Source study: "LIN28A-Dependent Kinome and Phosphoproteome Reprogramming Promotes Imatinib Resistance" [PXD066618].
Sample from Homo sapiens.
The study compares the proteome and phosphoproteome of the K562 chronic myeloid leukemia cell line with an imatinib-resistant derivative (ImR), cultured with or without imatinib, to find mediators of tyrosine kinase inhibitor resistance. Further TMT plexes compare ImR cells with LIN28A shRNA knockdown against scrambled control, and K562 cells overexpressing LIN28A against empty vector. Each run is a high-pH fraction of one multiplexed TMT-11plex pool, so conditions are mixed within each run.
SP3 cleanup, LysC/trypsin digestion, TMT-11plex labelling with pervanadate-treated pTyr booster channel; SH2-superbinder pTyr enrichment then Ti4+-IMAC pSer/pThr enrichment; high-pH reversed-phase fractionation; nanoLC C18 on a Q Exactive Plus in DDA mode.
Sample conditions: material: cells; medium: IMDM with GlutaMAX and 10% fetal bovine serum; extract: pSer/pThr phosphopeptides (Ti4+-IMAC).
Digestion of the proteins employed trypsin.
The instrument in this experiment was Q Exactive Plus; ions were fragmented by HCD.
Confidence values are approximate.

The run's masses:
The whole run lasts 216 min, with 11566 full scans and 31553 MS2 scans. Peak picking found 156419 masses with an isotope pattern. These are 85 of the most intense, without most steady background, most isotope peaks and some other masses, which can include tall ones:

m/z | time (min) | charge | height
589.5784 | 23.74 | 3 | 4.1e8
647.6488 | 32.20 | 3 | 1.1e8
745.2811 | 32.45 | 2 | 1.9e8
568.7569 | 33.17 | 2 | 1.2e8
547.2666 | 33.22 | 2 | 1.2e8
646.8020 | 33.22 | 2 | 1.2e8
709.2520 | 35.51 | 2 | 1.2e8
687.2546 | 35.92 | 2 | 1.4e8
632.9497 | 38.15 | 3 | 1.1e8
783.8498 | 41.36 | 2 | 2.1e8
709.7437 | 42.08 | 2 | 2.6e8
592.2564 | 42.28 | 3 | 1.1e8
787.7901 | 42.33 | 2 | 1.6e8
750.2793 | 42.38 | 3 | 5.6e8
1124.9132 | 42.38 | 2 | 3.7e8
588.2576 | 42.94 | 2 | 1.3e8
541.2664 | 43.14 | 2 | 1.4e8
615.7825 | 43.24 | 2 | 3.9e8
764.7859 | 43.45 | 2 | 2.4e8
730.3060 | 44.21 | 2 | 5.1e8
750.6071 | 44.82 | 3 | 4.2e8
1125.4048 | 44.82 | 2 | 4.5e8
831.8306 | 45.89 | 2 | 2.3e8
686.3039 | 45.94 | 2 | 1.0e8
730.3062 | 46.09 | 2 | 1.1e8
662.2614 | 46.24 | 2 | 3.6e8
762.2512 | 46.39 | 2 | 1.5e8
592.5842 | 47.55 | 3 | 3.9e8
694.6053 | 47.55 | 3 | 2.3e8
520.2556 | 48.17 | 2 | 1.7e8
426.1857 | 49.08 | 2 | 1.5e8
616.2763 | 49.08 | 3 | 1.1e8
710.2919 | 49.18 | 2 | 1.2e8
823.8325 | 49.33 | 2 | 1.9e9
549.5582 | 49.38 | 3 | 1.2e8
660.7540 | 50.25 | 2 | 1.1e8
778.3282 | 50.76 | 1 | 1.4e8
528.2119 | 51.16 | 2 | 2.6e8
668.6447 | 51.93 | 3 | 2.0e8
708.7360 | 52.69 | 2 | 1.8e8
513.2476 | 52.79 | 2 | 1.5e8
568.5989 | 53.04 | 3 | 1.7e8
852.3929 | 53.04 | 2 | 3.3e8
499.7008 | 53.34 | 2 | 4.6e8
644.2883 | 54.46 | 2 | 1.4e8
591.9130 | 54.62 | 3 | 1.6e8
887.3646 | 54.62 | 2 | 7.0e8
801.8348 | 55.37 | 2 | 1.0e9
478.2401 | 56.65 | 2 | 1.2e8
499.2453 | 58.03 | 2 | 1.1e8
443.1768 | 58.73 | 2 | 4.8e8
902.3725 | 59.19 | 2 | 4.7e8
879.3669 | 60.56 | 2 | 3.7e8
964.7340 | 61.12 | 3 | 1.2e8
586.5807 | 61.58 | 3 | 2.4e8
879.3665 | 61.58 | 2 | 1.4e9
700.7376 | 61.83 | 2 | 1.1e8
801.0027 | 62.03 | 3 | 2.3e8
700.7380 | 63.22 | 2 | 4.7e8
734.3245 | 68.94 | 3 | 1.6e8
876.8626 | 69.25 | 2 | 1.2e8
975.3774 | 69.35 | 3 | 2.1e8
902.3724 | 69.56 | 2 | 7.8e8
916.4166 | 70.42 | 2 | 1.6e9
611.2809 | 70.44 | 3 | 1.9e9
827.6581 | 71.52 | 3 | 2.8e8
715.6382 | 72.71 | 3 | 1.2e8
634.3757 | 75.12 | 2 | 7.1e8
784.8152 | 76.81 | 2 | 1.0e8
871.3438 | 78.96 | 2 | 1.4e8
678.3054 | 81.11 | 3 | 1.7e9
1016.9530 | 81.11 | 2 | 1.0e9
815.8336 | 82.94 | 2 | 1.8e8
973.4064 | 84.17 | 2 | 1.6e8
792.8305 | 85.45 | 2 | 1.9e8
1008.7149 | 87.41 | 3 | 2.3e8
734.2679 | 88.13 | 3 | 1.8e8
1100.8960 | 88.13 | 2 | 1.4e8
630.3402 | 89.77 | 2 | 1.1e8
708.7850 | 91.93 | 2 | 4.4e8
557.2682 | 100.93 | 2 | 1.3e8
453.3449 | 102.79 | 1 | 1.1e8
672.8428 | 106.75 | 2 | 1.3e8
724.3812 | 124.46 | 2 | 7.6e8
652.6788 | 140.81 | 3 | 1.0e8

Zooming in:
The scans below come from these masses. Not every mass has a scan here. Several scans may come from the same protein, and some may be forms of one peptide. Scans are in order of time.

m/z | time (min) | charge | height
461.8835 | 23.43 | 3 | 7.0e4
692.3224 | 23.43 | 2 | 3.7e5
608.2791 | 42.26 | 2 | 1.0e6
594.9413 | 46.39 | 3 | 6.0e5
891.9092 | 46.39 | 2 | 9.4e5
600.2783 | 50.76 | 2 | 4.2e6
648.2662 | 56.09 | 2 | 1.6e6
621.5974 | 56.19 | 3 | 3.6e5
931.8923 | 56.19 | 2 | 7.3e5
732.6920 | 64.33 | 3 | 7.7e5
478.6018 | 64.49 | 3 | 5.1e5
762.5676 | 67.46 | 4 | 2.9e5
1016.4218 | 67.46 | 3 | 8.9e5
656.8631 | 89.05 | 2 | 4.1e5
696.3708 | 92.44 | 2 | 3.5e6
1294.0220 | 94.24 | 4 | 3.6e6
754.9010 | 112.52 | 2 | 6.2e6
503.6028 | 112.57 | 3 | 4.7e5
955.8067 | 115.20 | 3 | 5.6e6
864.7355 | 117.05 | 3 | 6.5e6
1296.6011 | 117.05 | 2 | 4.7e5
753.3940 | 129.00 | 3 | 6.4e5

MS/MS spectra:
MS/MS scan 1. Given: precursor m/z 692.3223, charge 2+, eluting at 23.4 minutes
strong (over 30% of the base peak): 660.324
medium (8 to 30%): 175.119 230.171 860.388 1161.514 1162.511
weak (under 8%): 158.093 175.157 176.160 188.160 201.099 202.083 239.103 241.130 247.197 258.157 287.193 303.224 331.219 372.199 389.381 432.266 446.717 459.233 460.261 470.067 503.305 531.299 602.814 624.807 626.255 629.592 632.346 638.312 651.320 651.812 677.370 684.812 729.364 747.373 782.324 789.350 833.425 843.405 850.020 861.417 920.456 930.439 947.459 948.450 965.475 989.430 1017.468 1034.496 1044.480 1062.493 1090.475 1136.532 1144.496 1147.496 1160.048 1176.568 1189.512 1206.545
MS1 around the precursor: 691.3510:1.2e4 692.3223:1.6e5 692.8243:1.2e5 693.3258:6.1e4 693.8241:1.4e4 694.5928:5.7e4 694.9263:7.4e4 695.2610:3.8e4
Interpretation: (+229.16)-TEAESNSNM(+15.99)R (99%)
Interpreted peaks: 158.09 (y1-NH3), 175.12 (y1), 230.17 (whole tag), 258.16 (y2-CH4SO), 303.22 (a1), 331.22 (b1), 372.20 (y3-CH4SO), 432.27 (a2), 459.23 (y4-CH4SO), 460.26 (b2), 503.31 (a3), 531.30 (b3), 660.32 (parent-CH4SO²⁺), 729.36 (b5-H2O), 747.37 (b5), 789.35 (y7-CH4SO), 833.43 (a6), 843.41 (b6-H2O), 860.39 (y8-CH4SO), 861.42 (b6), 920.46 (a7), 930.44 (b7-H2O), 948.45 (b7), 989.43 (y9-CH4SO), 1034.50 (a8), 1044.48 (b8-H2O), 1062.49 (b8)

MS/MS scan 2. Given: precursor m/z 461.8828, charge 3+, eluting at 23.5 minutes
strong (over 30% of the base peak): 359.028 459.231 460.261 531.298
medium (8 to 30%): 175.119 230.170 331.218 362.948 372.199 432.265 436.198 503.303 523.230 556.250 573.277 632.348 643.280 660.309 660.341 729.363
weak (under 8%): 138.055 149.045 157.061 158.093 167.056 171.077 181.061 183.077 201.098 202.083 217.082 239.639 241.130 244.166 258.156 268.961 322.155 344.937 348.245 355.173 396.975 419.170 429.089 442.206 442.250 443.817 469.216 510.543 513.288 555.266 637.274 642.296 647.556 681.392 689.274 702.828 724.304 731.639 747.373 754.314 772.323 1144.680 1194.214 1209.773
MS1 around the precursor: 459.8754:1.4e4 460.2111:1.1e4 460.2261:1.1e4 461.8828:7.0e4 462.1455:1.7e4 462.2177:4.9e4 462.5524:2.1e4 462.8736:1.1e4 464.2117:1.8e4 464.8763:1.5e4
Same neutral mass as scan 1, in a different charge state and at about the same time. Recurring here: that scan's b1, b2, b3, b5 and y1.
Interpretation: (+229.16)-TEAESNSNM(+15.99)R (99%)
Interpreted peaks: 158.09 (y1-NH3), 175.12 (y1), 202.08 (int(SN)), 217.08 (int(ES)), 230.17 (whole tag), 258.16 (y2-CH4SO), 322.16 (y2), 331.22 (b1), 372.20 (y3-CH4SO), 419.17 (y3-NH3), 432.27 (a2), 436.20 (y3), 442.25 (b2-H2O), 459.23 (y4-CH4SO), 460.26 (b2), 503.30 (a3), 513.29 (b3-H2O), 523.23 (y4), 531.30 (b3), 573.28 (y5-CH4SO), 632.35 (a4), 637.27 (y5), 660.31 (y6-CH4SO), 660.34 (b4), 724.30 (y6), 729.36 (b5-H2O), 747.37 (b5)

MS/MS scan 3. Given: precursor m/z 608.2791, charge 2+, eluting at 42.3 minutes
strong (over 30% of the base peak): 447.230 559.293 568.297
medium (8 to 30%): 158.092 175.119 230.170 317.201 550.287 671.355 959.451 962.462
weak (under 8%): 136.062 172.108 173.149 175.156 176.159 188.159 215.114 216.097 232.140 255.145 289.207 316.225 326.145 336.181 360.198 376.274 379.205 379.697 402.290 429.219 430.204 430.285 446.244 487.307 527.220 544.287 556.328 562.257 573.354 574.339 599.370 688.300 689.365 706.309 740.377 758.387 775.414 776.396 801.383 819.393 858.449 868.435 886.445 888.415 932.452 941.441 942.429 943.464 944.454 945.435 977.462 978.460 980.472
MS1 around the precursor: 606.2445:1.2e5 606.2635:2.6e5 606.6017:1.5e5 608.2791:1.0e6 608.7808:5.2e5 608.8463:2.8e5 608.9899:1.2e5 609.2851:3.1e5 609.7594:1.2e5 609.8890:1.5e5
Interpretation: (+229.16)-SIGS(+79.97)DSQGR (90%)
Interpreted peaks: 158.09 (y1-NH3), 175.12 (y1), 215.11 (y2-NH3), 216.10 (int(SQ)), 230.17 (whole tag), 232.14 (y2), 289.21 (a1), 317.20 (b1), 360.20 (y3), 402.29 (a2), 429.22 (y4-H2O), 430.20 (y4-NH3), 430.29 (b2), 447.23 (y4), 487.31 (b3), 556.33 (b4-H3PO4), 559.29 (parent-H3PO4²⁺), 562.26 (y5), 671.36 (b5-H3PO4), 688.30 (y7-H3PO4), 758.39 (b6-H3PO4), 801.38 (y8-H3PO4), 886.45 (b7-H3PO4), 943.46 (b8-H3PO4)

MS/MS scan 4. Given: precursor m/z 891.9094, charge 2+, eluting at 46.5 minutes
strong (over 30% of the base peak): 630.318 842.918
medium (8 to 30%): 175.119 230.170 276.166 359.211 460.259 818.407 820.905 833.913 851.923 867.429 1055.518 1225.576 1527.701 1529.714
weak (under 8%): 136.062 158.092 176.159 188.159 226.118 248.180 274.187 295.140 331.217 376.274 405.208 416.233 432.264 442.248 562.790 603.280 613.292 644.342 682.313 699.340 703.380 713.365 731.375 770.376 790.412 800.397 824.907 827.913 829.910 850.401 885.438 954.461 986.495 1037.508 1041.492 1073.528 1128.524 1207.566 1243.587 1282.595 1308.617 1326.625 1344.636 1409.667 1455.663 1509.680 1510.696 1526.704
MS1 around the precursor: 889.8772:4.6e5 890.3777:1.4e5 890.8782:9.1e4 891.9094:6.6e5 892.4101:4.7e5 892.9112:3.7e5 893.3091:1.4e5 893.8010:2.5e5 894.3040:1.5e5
Interpretation: (+229.16)-ETPSSSPAS(+79.97)PQETR (99%)
Interpreted peaks: 158.09 (y1-NH3), 175.12 (y1), 226.12 (int(PQ)), 230.17 (whole tag), 276.17 (y2), 331.22 (a1), 359.21 (b1), 405.21 (y3), 432.26 (a2), 442.25 (b2-H2O), 460.26 (b2), 613.29 (y5-NH3), 630.32 (y5), 644.34 (b4), 699.34 (y6-H3PO4), 703.38 (a5), 713.37 (b5-H2O), 731.38 (b5), 770.38 (y7-H3PO4), 790.41 (a6), 800.40 (b6-H2O), 818.41 (b6), 842.92 (parent-H3PO4²⁺), 867.43 (y8-H3PO4), 954.46 (y9-H3PO4), 986.50 (b8), 1041.49 (y10-H3PO4), 1055.52 (b9-H3PO4), 1128.52 (y11-H3PO4), 1225.58 (y12-H3PO4), 1326.63 (y13-H3PO4), 1409.67 (b12-H3PO4)

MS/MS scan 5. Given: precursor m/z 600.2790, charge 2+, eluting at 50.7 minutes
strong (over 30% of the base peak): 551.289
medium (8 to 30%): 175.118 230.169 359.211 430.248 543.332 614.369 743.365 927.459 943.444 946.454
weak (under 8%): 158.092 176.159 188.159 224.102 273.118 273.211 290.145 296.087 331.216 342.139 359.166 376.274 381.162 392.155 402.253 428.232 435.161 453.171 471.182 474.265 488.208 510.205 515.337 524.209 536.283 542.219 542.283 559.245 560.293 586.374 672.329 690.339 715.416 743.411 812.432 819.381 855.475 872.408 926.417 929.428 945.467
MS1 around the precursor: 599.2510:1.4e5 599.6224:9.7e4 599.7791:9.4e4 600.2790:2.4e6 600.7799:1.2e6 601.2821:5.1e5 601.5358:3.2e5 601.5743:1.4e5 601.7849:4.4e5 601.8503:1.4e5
Interpretation: (+229.16)-EALAES(+79.97)DR (99%)
Interpreted peaks: 158.09 (y1-NH3), 175.12 (y1), 230.17 (whole tag), 273.12 (y2-NH3), 290.15 (y2), 331.22 (a1), 359.17 (y3-H3PO4), 359.21 (b1), 402.25 (a2), 430.25 (b2), 488.21 (y4-H3PO4), 515.34 (a3), 543.33 (b3), 551.29 (parent-H3PO4²⁺), 559.25 (y5-H3PO4), 586.37 (a4), 614.37 (b4), 672.33 (y6-H3PO4), 715.42 (a5), 743.37 (y7-H3PO4), 743.41 (b5), 812.43 (b6-H3PO4), 927.46 (b7-H3PO4)

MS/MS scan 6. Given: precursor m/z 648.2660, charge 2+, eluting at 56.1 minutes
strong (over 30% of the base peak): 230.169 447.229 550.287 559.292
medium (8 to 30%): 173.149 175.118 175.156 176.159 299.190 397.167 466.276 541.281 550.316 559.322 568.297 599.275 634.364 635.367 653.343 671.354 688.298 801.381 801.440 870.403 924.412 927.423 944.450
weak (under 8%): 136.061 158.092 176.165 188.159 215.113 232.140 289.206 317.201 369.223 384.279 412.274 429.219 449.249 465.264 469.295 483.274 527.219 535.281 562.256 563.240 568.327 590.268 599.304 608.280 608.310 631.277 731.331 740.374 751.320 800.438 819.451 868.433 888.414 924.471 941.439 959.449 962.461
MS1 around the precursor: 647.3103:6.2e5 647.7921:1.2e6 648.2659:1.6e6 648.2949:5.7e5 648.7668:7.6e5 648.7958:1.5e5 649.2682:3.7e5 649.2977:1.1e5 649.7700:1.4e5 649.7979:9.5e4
Relative to scan 3, the neutral mass is about 79.97 Da heavier. The peaks in common include scan 3's y1, y2, y4 and y5. Moved by the same mass: scan 3's b1 to 397.17.
Interpretation: (+229.16)-S(+79.97)IGS(+79.97)DSQGR (98%)
Interpreted peaks: 158.09 (y1-NH3), 175.12 (y1), 215.11 (y2-NH3), 230.17 (whole tag), 232.14 (y2), 397.17 (b1), 412.27 (b2-H3PO4), 429.22 (y4-H2O), 447.23 (y4), 469.30 (b3-H3PO4), 562.26 (y5), 599.28 (parent-H3PO4²⁺), 631.28 (y6-H3PO4), 688.30 (y7-H3PO4), 751.32 (b5-H3PO4), 801.38 (y8-H3PO4)

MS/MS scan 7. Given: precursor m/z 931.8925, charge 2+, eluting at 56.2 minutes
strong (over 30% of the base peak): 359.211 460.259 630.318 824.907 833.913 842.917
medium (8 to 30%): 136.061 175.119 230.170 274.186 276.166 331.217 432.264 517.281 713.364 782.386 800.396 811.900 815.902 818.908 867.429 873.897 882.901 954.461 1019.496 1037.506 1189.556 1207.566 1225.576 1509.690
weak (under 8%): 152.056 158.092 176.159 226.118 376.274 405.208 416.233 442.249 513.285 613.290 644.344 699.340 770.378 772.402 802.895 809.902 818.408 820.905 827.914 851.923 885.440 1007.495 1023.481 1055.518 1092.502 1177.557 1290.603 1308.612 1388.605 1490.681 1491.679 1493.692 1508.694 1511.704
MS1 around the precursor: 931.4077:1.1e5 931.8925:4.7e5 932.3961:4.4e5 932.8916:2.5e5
Relative to scan 4, the neutral mass is about 79.97 Da heavier. Recurring here: that scan's b1, b2, b4, y1, y2, y3 and y5.
Interpretation: (+229.16)-ETPSS(+79.97)SPAS(+79.97)PQETR (85%) / (+229.16)-ETPSSS(+79.97)PAS(+79.97)PQETR (10%)
Interpreted peaks (best match): 158.09 (y1-NH3), 175.12 (y1), 230.17 (whole tag), 276.17 (y2), 331.22 (a1), 359.21 (b1), 405.21 (y3), 432.26 (a2), 442.25 (b2-H2O), 460.26 (b2), 613.29 (y5-NH3), 630.32 (y5), 644.34 (b4), 699.34 (y6-H3PO4), 713.36 (b5-H3PO4), 770.38 (y7-H3PO4), 800.40 (b6-H3PO4), 867.43 (y8-H3PO4), 882.90 (parent-H3PO4²⁺), 954.46 (y9-H3PO4)

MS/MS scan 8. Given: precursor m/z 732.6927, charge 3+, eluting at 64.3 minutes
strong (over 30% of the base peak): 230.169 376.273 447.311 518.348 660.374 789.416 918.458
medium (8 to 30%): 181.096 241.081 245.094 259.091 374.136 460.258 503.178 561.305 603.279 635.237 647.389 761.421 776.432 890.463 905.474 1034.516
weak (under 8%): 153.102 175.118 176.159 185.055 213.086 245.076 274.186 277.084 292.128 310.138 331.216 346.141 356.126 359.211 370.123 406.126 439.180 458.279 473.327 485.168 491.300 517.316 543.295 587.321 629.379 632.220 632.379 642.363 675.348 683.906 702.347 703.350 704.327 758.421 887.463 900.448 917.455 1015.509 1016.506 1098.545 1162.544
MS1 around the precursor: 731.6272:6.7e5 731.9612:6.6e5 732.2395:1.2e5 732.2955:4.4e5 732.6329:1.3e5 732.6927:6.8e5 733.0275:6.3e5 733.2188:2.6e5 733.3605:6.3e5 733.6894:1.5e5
Interpretation: (+229.16)-TETVEEPM(+15.99)EEEEAAK(+229.16) (99%)
Interpreted peaks: 230.17 (whole tag), 241.08 (int(EE-H2O)), 245.09 (int(PM(+15.99))), 259.09 (int(EE)), 277.08 (int(M(+15.99)E)), 331.22 (b1), 356.13 (int(EPM(+15.99)-H2O)), 374.14 (int(EPM(+15.99))), 376.27 (y1), 406.13 (int(M(+15.99)EE)), 447.31 (y2), 460.26 (b2), 503.18 (int(EEPM(+15.99))), 518.35 (y3), 543.30 (b3-H2O), 561.31 (b3), 629.38 (y4-H2O), 632.22 (int(PM(+15.99)EEE)), 632.38 (a4), 642.36 (b4-H2O), 647.39 (y4), 660.37 (b4), 704.33 (y10²⁺), 758.42 (y5-H2O), 761.42 (a5), 776.43 (y5), 789.42 (b5), 887.46 (y6-H2O), 890.46 (a6), 900.45 (b6-H2O), 905.47 (y6), 918.46 (b6), 1015.51 (b7), 1016.51 (y7-H2O), 1034.52 (y7), 1098.55 (b8-CH4SO), 1162.54 (b8)

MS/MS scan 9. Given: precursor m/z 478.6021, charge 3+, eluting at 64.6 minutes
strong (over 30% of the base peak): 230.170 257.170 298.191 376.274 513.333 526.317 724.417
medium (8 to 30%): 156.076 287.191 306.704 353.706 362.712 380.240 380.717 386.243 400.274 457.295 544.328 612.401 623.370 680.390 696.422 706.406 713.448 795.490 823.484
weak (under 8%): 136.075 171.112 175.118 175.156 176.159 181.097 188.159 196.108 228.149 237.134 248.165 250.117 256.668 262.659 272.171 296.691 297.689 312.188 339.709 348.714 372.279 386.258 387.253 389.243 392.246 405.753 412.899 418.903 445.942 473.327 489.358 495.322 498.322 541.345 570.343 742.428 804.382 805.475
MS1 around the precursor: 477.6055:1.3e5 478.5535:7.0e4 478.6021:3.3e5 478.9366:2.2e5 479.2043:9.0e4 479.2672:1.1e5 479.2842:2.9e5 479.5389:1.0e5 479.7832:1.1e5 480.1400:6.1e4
Interpretation: (+229.16)-GLGS(+79.97)PTVHK(+229.16) (99%)
Interpreted peaks: 171.11 (int(LG)), 230.17 (whole tag), 237.13 (int(VH)), 257.17 (y2²⁺), 287.19 (b1), 298.19 (y3-NH3²⁺), 306.70 (y3²⁺), 348.71 (y4-NH3²⁺), 372.28 (a2), 376.27 (y1), 400.27 (b2), 405.75 (y5²⁺), 445.94 (parent-H3PO4³⁺), 457.30 (b3), 495.32 (y2-H2O), 513.33 (y2), 526.32 (b4-H3PO4), 612.40 (y3), 623.37 (b5-H3PO4), 696.42 (y4-NH3), 713.45 (y4), 724.42 (b6-H3PO4), 804.38 (b6-H2O), 823.48 (b7-H3PO4)

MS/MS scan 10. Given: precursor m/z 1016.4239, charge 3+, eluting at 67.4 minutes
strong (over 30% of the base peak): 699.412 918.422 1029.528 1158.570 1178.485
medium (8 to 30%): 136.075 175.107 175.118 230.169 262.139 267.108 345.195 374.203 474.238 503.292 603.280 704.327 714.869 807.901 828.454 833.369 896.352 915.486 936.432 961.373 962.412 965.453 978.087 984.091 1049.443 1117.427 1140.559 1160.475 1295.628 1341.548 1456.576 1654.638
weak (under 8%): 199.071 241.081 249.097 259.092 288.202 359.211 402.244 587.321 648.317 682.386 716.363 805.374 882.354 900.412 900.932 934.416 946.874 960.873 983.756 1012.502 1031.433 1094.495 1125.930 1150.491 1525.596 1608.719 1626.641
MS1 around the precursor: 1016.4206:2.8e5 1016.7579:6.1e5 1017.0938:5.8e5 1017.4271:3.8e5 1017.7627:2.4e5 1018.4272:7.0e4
Interpretation: (+229.16)-DEETEESEYDS(+79.97)EHENSEPVTNIR (99%)
Interpreted peaks: 136.08 (imm Y), 175.12 (y1), 230.17 (whole tag), 241.08 (int(EE-H2O)), 249.10 (int(EH-H2O)), 259.09 (int(EE)), 267.11 (int(EH)), 288.20 (y2), 345.20 (b1), 402.24 (y3), 474.24 (b2), 503.29 (y4), 603.28 (b3), 648.32 (y11²⁺), 682.39 (y6-NH3), 699.41 (y6), 704.33 (b4), 805.37 (a5), 828.45 (y7), 833.37 (b5), 896.35 (b13-H3PO4²⁺), 915.49 (y8), 934.42 (a6), 960.87 (b14-H3PO4²⁺), 961.37 (b14-H3PO4²⁺ isotope), 962.41 (b6), 983.76 (parent-H3PO4³⁺), 984.09 (parent-H3PO4³⁺ isotope), 1012.50 (y9-NH3), 1029.53 (y9), 1031.43 (b7-H2O), 1049.44 (b7), 1125.93 (b17-H3PO4²⁺), 1140.56 (y10-H2O), 1150.49 (a8), 1158.57 (y10), 1160.48 (b8-H2O), 1178.49 (b8), 1295.63 (y11), 1341.55 (b9), 1456.58 (b10), 1525.60 (b11-H3PO4), 1608.72 (y14-H3PO4), 1654.64 (b12-H3PO4)

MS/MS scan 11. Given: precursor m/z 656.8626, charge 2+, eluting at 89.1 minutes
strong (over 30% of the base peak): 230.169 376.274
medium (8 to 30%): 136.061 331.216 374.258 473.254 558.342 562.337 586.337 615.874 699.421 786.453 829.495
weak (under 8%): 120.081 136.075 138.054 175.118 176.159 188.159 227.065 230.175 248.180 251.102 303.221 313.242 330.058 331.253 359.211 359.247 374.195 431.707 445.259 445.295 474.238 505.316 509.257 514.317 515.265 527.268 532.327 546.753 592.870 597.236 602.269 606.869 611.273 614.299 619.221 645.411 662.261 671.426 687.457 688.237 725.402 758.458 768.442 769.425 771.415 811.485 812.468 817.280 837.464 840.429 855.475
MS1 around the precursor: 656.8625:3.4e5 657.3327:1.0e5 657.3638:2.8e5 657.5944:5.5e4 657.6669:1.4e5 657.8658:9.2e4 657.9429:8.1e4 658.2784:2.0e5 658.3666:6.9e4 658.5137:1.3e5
Interpretation: (+229.16)-ENLLSC(+47.98)K(+229.16) (90%)
Interpreted peaks: 230.17 (whole tag), 331.22 (a1), 359.21 (b1), 359.25 (y1-NH3), 376.27 (y1), 445.26 (a2), 473.25 (b2), 509.26 (y2-H2O), 527.27 (y2), 558.34 (a3), 586.34 (b3), 614.30 (y3), 671.43 (a4), 699.42 (b4), 758.46 (a5), 768.44 (b5-H2O), 769.43 (b5-NH3), 786.45 (b5)

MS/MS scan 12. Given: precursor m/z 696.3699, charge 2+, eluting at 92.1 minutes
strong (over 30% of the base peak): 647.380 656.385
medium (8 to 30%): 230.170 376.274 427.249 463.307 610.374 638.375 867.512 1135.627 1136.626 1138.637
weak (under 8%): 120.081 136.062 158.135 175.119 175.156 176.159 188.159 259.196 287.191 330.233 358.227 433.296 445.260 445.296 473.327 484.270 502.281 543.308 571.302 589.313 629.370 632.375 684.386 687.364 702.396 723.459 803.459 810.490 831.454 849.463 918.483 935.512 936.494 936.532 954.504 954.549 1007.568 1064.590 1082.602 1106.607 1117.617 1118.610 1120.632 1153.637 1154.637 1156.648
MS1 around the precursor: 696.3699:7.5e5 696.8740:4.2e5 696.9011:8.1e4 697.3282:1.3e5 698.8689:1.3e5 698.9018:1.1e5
Interpretation: (+229.16)-GAS(+79.97)GSIFSK(+229.16) (85%) / (+229.16)-GASGS(+79.97)IFSK(+229.16) (15%)
Interpreted peaks (best match): 120.08 (imm F), 230.17 (whole tag), 259.20 (a1), 287.19 (b1), 330.23 (a2), 358.23 (b2), 376.27 (y1), 427.25 (b3-H3PO4), 445.30 (y2-H2O), 463.31 (y2), 484.27 (b4-H3PO4), 571.30 (b5-H3PO4), 610.37 (y3), 647.38 (parent-H3PO4²⁺), 684.39 (b6-H3PO4), 687.36 (parent-H2O²⁺), 723.46 (y4), 810.49 (y5), 831.45 (b7-H3PO4), 867.51 (y6), 918.48 (b8-H3PO4), 936.53 (y7-H3PO4), 1007.57 (y8-H3PO4)

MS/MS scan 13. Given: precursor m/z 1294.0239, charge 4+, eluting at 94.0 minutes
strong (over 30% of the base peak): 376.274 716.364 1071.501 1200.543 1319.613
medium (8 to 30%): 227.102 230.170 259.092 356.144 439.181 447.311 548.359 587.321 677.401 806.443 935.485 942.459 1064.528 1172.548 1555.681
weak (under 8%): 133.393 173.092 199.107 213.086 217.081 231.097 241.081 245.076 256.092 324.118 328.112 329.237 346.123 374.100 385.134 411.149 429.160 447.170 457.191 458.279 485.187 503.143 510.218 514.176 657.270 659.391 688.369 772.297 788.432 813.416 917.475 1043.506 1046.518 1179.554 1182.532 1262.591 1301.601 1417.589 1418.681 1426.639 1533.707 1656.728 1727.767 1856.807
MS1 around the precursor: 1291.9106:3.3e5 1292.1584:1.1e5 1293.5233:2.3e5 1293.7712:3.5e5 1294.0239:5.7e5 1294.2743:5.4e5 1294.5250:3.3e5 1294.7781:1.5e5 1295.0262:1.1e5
Interpretation: (+229.16)-VEEEPEEEPEETAEDTTEDTEQDEDEEM(+15.99)DVGT(+79.97)DEEEETAK(+229.16) via the M+2 peak (98%)
Interpreted peaks: 173.09 (int(TA)), 199.11 (int(EP-CO)), 213.09 (int(ET-H2O)), 217.08 (int(DT)), 227.10 (int(EP)), 230.17 (whole tag), 231.10 (int(ET)), 241.08 (int(EE-H2O)), 245.08 (int(ED)), 259.09 (int(EE)), 328.11 (int(EDT-H2O)), 329.24 (b1), 346.12 (int(EDT)), 356.14 (int(EEP)), 376.27 (y1), 447.17 (int(EDTT)), 447.31 (y2), 457.19 (int(PEET)), 458.28 (b2), 485.19 (int(EEEP)), 548.36 (y3), 587.32 (b3), 657.27 (int(PEETAE)), 659.39 (y4-H2O), 677.40 (y4), 688.37 (a4), 716.36 (b4), 788.43 (y5-H2O), 806.44 (y5), 813.42 (b5), 917.48 (y6-H2O), 935.49 (y6), 942.46 (b6), 1043.51 (a7), 1046.52 (y7-H2O), 1064.53 (y7), 1071.50 (b7), 1172.55 (a8), 1179.55 (y8), 1182.53 (b8-H2O), 1200.54 (b8), 1262.59 (y9-H3PO4), 1319.61 (y10-H3PO4), 1417.59 (y10), 1418.68 (y11-H3PO4), 1426.64 (b10), 1533.71 (y12-H3PO4), 1555.68 (b11), 1656.73 (b12), 1727.77 (b13), 1856.81 (b14)

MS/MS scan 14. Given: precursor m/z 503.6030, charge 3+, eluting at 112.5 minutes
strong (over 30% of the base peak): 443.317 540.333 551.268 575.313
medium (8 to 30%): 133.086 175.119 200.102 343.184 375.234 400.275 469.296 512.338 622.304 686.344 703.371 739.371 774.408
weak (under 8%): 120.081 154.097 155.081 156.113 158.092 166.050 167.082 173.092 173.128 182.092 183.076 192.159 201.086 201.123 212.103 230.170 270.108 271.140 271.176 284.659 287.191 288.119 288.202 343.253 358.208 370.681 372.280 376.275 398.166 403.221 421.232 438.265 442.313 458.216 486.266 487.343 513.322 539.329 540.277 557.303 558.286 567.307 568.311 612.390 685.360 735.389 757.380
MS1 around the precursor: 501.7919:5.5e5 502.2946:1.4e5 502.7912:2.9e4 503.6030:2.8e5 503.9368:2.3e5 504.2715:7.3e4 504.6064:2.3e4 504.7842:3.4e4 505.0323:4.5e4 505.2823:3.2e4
Interpretation: (+229.16)-GLC(+47.98)AIAQAESLR (90%)
Interpreted peaks: 158.09 (y1-NH3), 173.09 (int(AE-CO)), 173.13 (int(SL-CO)), 175.12 (y1), 183.08 (int(AE-H2O)), 200.10 (int(AQ)), 201.09 (int(AE)), 201.12 (int(SL)), 230.17 (whole tag), 270.11 (int(AES-H2O)), 271.14 (int(AQA)), 271.18 (y2-NH3), 287.19 (b1), 288.12 (int(AES)), 288.20 (y2), 343.18 (y6-H2O²⁺), 358.21 (y3-NH3), 372.28 (a2), 375.23 (y3), 400.28 (b2), 486.27 (y4-H2O), 551.27 (b3), 557.30 (y5-H2O), 558.29 (y5-NH3), 575.31 (y5), 622.30 (b4), 685.36 (y6-H2O), 686.34 (y6-NH3), 703.37 (y6), 735.39 (b5), 757.38 (y7-NH3), 774.41 (y7)

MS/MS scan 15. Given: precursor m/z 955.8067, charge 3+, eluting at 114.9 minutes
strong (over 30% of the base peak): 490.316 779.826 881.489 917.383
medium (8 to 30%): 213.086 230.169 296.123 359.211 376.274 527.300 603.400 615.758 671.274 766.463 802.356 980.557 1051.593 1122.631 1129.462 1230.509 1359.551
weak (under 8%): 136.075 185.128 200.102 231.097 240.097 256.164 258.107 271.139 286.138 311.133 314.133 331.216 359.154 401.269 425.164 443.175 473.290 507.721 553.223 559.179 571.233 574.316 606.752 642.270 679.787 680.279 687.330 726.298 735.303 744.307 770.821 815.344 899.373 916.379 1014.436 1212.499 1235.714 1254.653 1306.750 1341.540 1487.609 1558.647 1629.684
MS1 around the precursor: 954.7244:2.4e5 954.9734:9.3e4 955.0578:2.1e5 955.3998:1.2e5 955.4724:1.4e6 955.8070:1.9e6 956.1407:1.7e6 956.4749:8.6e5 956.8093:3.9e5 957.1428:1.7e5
Interpretation: unknown

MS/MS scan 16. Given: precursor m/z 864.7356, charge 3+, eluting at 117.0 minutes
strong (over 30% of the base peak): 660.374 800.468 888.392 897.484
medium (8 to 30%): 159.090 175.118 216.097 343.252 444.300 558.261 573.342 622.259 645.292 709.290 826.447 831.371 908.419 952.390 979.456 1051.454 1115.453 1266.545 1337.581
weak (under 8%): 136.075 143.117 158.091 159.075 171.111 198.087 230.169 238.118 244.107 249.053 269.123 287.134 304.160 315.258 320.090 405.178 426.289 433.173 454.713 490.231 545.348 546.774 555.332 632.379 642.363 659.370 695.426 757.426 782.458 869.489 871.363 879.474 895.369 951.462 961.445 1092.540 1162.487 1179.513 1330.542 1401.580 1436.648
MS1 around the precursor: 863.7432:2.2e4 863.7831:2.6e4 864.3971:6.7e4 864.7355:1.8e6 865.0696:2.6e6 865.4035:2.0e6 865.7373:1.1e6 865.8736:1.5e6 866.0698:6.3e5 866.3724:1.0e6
Interpretation: (+229.16)-LTESPC(+47.98)ALVASQYGWSGNM(+15.99)ER (90%)
Interpreted peaks: 136.08 (imm Y), 143.12 (int(VA-CO)), 158.09 (y1-NH3), 159.08 (int(AS)), 159.09 (imm W), 171.11 (int(VA)), 175.12 (y1), 198.09 (int(SQ-H2O)), 216.10 (int(SQ)), 230.17 (whole tag), 244.11 (int(GW)), 249.05 (int(PC(+47.98))), 287.13 (y2-NH3), 304.16 (y2), 315.26 (a1), 320.09 (int(PC(+47.98)A)), 343.25 (b1), 426.29 (b2-H2O), 433.17 (int(PC(+47.98)AL)), 444.30 (b2), 545.35 (a3), 555.33 (b3-H2O), 558.26 (y5-CH4SO), 573.34 (b3), 622.26 (y5), 632.38 (a4), 642.36 (b4-H2O), 645.29 (y6-CH4SO), 660.37 (b4), 709.29 (y6), 757.43 (b5), 831.37 (y7-CH4SO), 888.39 (y8-CH4SO), 895.37 (y7), 908.42 (b6), 951.46 (a7), 952.39 (y8), 961.45 (b7-H2O), 979.46 (b7), 1051.45 (y9-CH4SO), 1092.54 (b8), 1115.45 (y9), 1179.51 (y10-CH4SO), 1266.55 (y11-CH4SO), 1330.54 (y11), 1337.58 (y12-CH4SO), 1401.58 (y12), 1436.65 (y13-CH4SO)

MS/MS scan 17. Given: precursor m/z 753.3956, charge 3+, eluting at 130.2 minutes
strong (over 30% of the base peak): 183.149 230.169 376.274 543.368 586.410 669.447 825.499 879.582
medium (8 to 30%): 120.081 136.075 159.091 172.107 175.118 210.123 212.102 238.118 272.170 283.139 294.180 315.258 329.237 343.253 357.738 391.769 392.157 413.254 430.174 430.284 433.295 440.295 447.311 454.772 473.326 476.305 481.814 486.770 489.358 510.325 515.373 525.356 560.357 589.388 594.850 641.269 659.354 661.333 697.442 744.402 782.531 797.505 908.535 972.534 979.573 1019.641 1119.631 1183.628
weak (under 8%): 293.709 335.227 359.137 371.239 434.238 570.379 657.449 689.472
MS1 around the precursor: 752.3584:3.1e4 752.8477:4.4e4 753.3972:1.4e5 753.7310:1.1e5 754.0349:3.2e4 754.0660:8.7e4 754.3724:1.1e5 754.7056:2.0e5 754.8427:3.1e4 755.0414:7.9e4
Interpretation: (+229.16)-ISLPGQM(+15.99)AGT(+79.97)PIT(+79.97)PLK(+229.16) (99%)
Interpreted peaks: 230.17 (whole tag), 283.14 (int(PGQ)), 293.71 (y3²⁺), 315.26 (a1), 335.23 (y4-H3PO4²⁺), 343.25 (b1), 376.27 (y1), 391.77 (y5-H3PO4²⁺), 392.16 (int(T(+79.97)PI)), 430.17 (int(PGQM(+15.99))), 430.28 (b2), 440.30 (y6-H3PO4²⁺), 489.36 (y2), 515.37 (a3), 525.36 (b3-H2O), 543.37 (b3), 586.41 (y3), 669.45 (y4-H3PO4), 697.44 (b5), 782.53 (y5-H3PO4), 797.51 (a6), 825.50 (b6), 879.58 (y6-H3PO4), 908.54 (b7-CH4SO), 972.53 (b7), 979.57 (b8-CH4SO), 1183.63 (b10-H3PO4)

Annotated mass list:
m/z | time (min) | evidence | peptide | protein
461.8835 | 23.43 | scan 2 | (+229.16)-TEAESNSNM(+15.99)R | PCM1
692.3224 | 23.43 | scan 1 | (+229.16)-TEAESNSNM(+15.99)R | PCM1
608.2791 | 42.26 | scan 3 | (+229.16)-SIGS(+79.97)DSQGR | PCM1
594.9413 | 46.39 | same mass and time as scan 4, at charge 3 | (+229.16)-ETPSSSPAS(+79.97)PQETR | SORBS1
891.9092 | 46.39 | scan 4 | (+229.16)-ETPSSSPAS(+79.97)PQETR | SORBS1
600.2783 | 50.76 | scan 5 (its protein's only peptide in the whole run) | (+229.16)-EALAES(+79.97)DR | WNK4 (rests on one peptide)
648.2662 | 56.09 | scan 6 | (+229.16)-S(+79.97)IGS(+79.97)DSQGR | PCM1
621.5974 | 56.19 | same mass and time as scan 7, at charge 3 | (+229.16)-ETPSS(+79.97)SPAS(+79.97)PQETR (site uncertain) | SORBS1
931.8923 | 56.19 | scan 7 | (+229.16)-ETPSS(+79.97)SPAS(+79.97)PQETR (site uncertain) | SORBS1
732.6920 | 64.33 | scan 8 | (+229.16)-TETVEEPM(+15.99)EEEEAAK(+229.16) | HSP90B1
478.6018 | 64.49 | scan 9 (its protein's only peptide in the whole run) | (+229.16)-GLGS(+79.97)PTVHK(+229.16) | FGFR3 (rests on one peptide)
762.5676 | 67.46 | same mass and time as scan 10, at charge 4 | (+229.16)-DEETEESEYDS(+79.97)EHENSEPVTNIR | PCM1
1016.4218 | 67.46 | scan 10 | (+229.16)-DEETEESEYDS(+79.97)EHENSEPVTNIR | PCM1
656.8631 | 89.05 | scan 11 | (+229.16)-ENLLSC(+47.98)K(+229.16) | EXOC4
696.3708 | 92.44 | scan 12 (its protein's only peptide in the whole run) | (+229.16)-GAS(+79.97)GSIFSK(+229.16) (site uncertain) | MARK2 (rests on one peptide)
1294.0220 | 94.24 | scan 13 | (+229.16)-VEEEPEEEPEETAEDTTEDTEQDEDEEM(+15.99)DVGT(+79.97)DEEEETAK(+229.16) via the M+2 peak | HSP90B1
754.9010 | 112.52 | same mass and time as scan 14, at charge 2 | (+229.16)-GLC(+47.98)AIAQAESLR | RPS3
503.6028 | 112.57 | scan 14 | (+229.16)-GLC(+47.98)AIAQAESLR | RPS3
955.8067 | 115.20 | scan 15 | unknown | -
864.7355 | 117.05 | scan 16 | (+229.16)-LTESPC(+47.98)ALVASQYGWSGNM(+15.99)ER | HSP90B1
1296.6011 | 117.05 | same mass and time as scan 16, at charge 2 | (+229.16)-LTESPC(+47.98)ALVASQYGWSGNM(+15.99)ER | HSP90B1
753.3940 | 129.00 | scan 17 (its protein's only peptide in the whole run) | (+229.16)-ISLPGQM(+15.99)AGT(+79.97)PIT(+79.97)PLK(+229.16) | GORASP2 (rests on one peptide)

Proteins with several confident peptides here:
- Scans 1, 2, 3, 6 and 10: 3 peptides of Pericentriolar material 1 protein (PCM1, Q15154). These scans cover residues 116-124, 527-549 and 1532-1541 of its 2024 residues.
- Scans 8, 13 and 16: 3 peptides of Endoplasmin (HSP90B1, P14625). These scans cover residues 286-300, 640-660 and 755-794 of its 803 residues.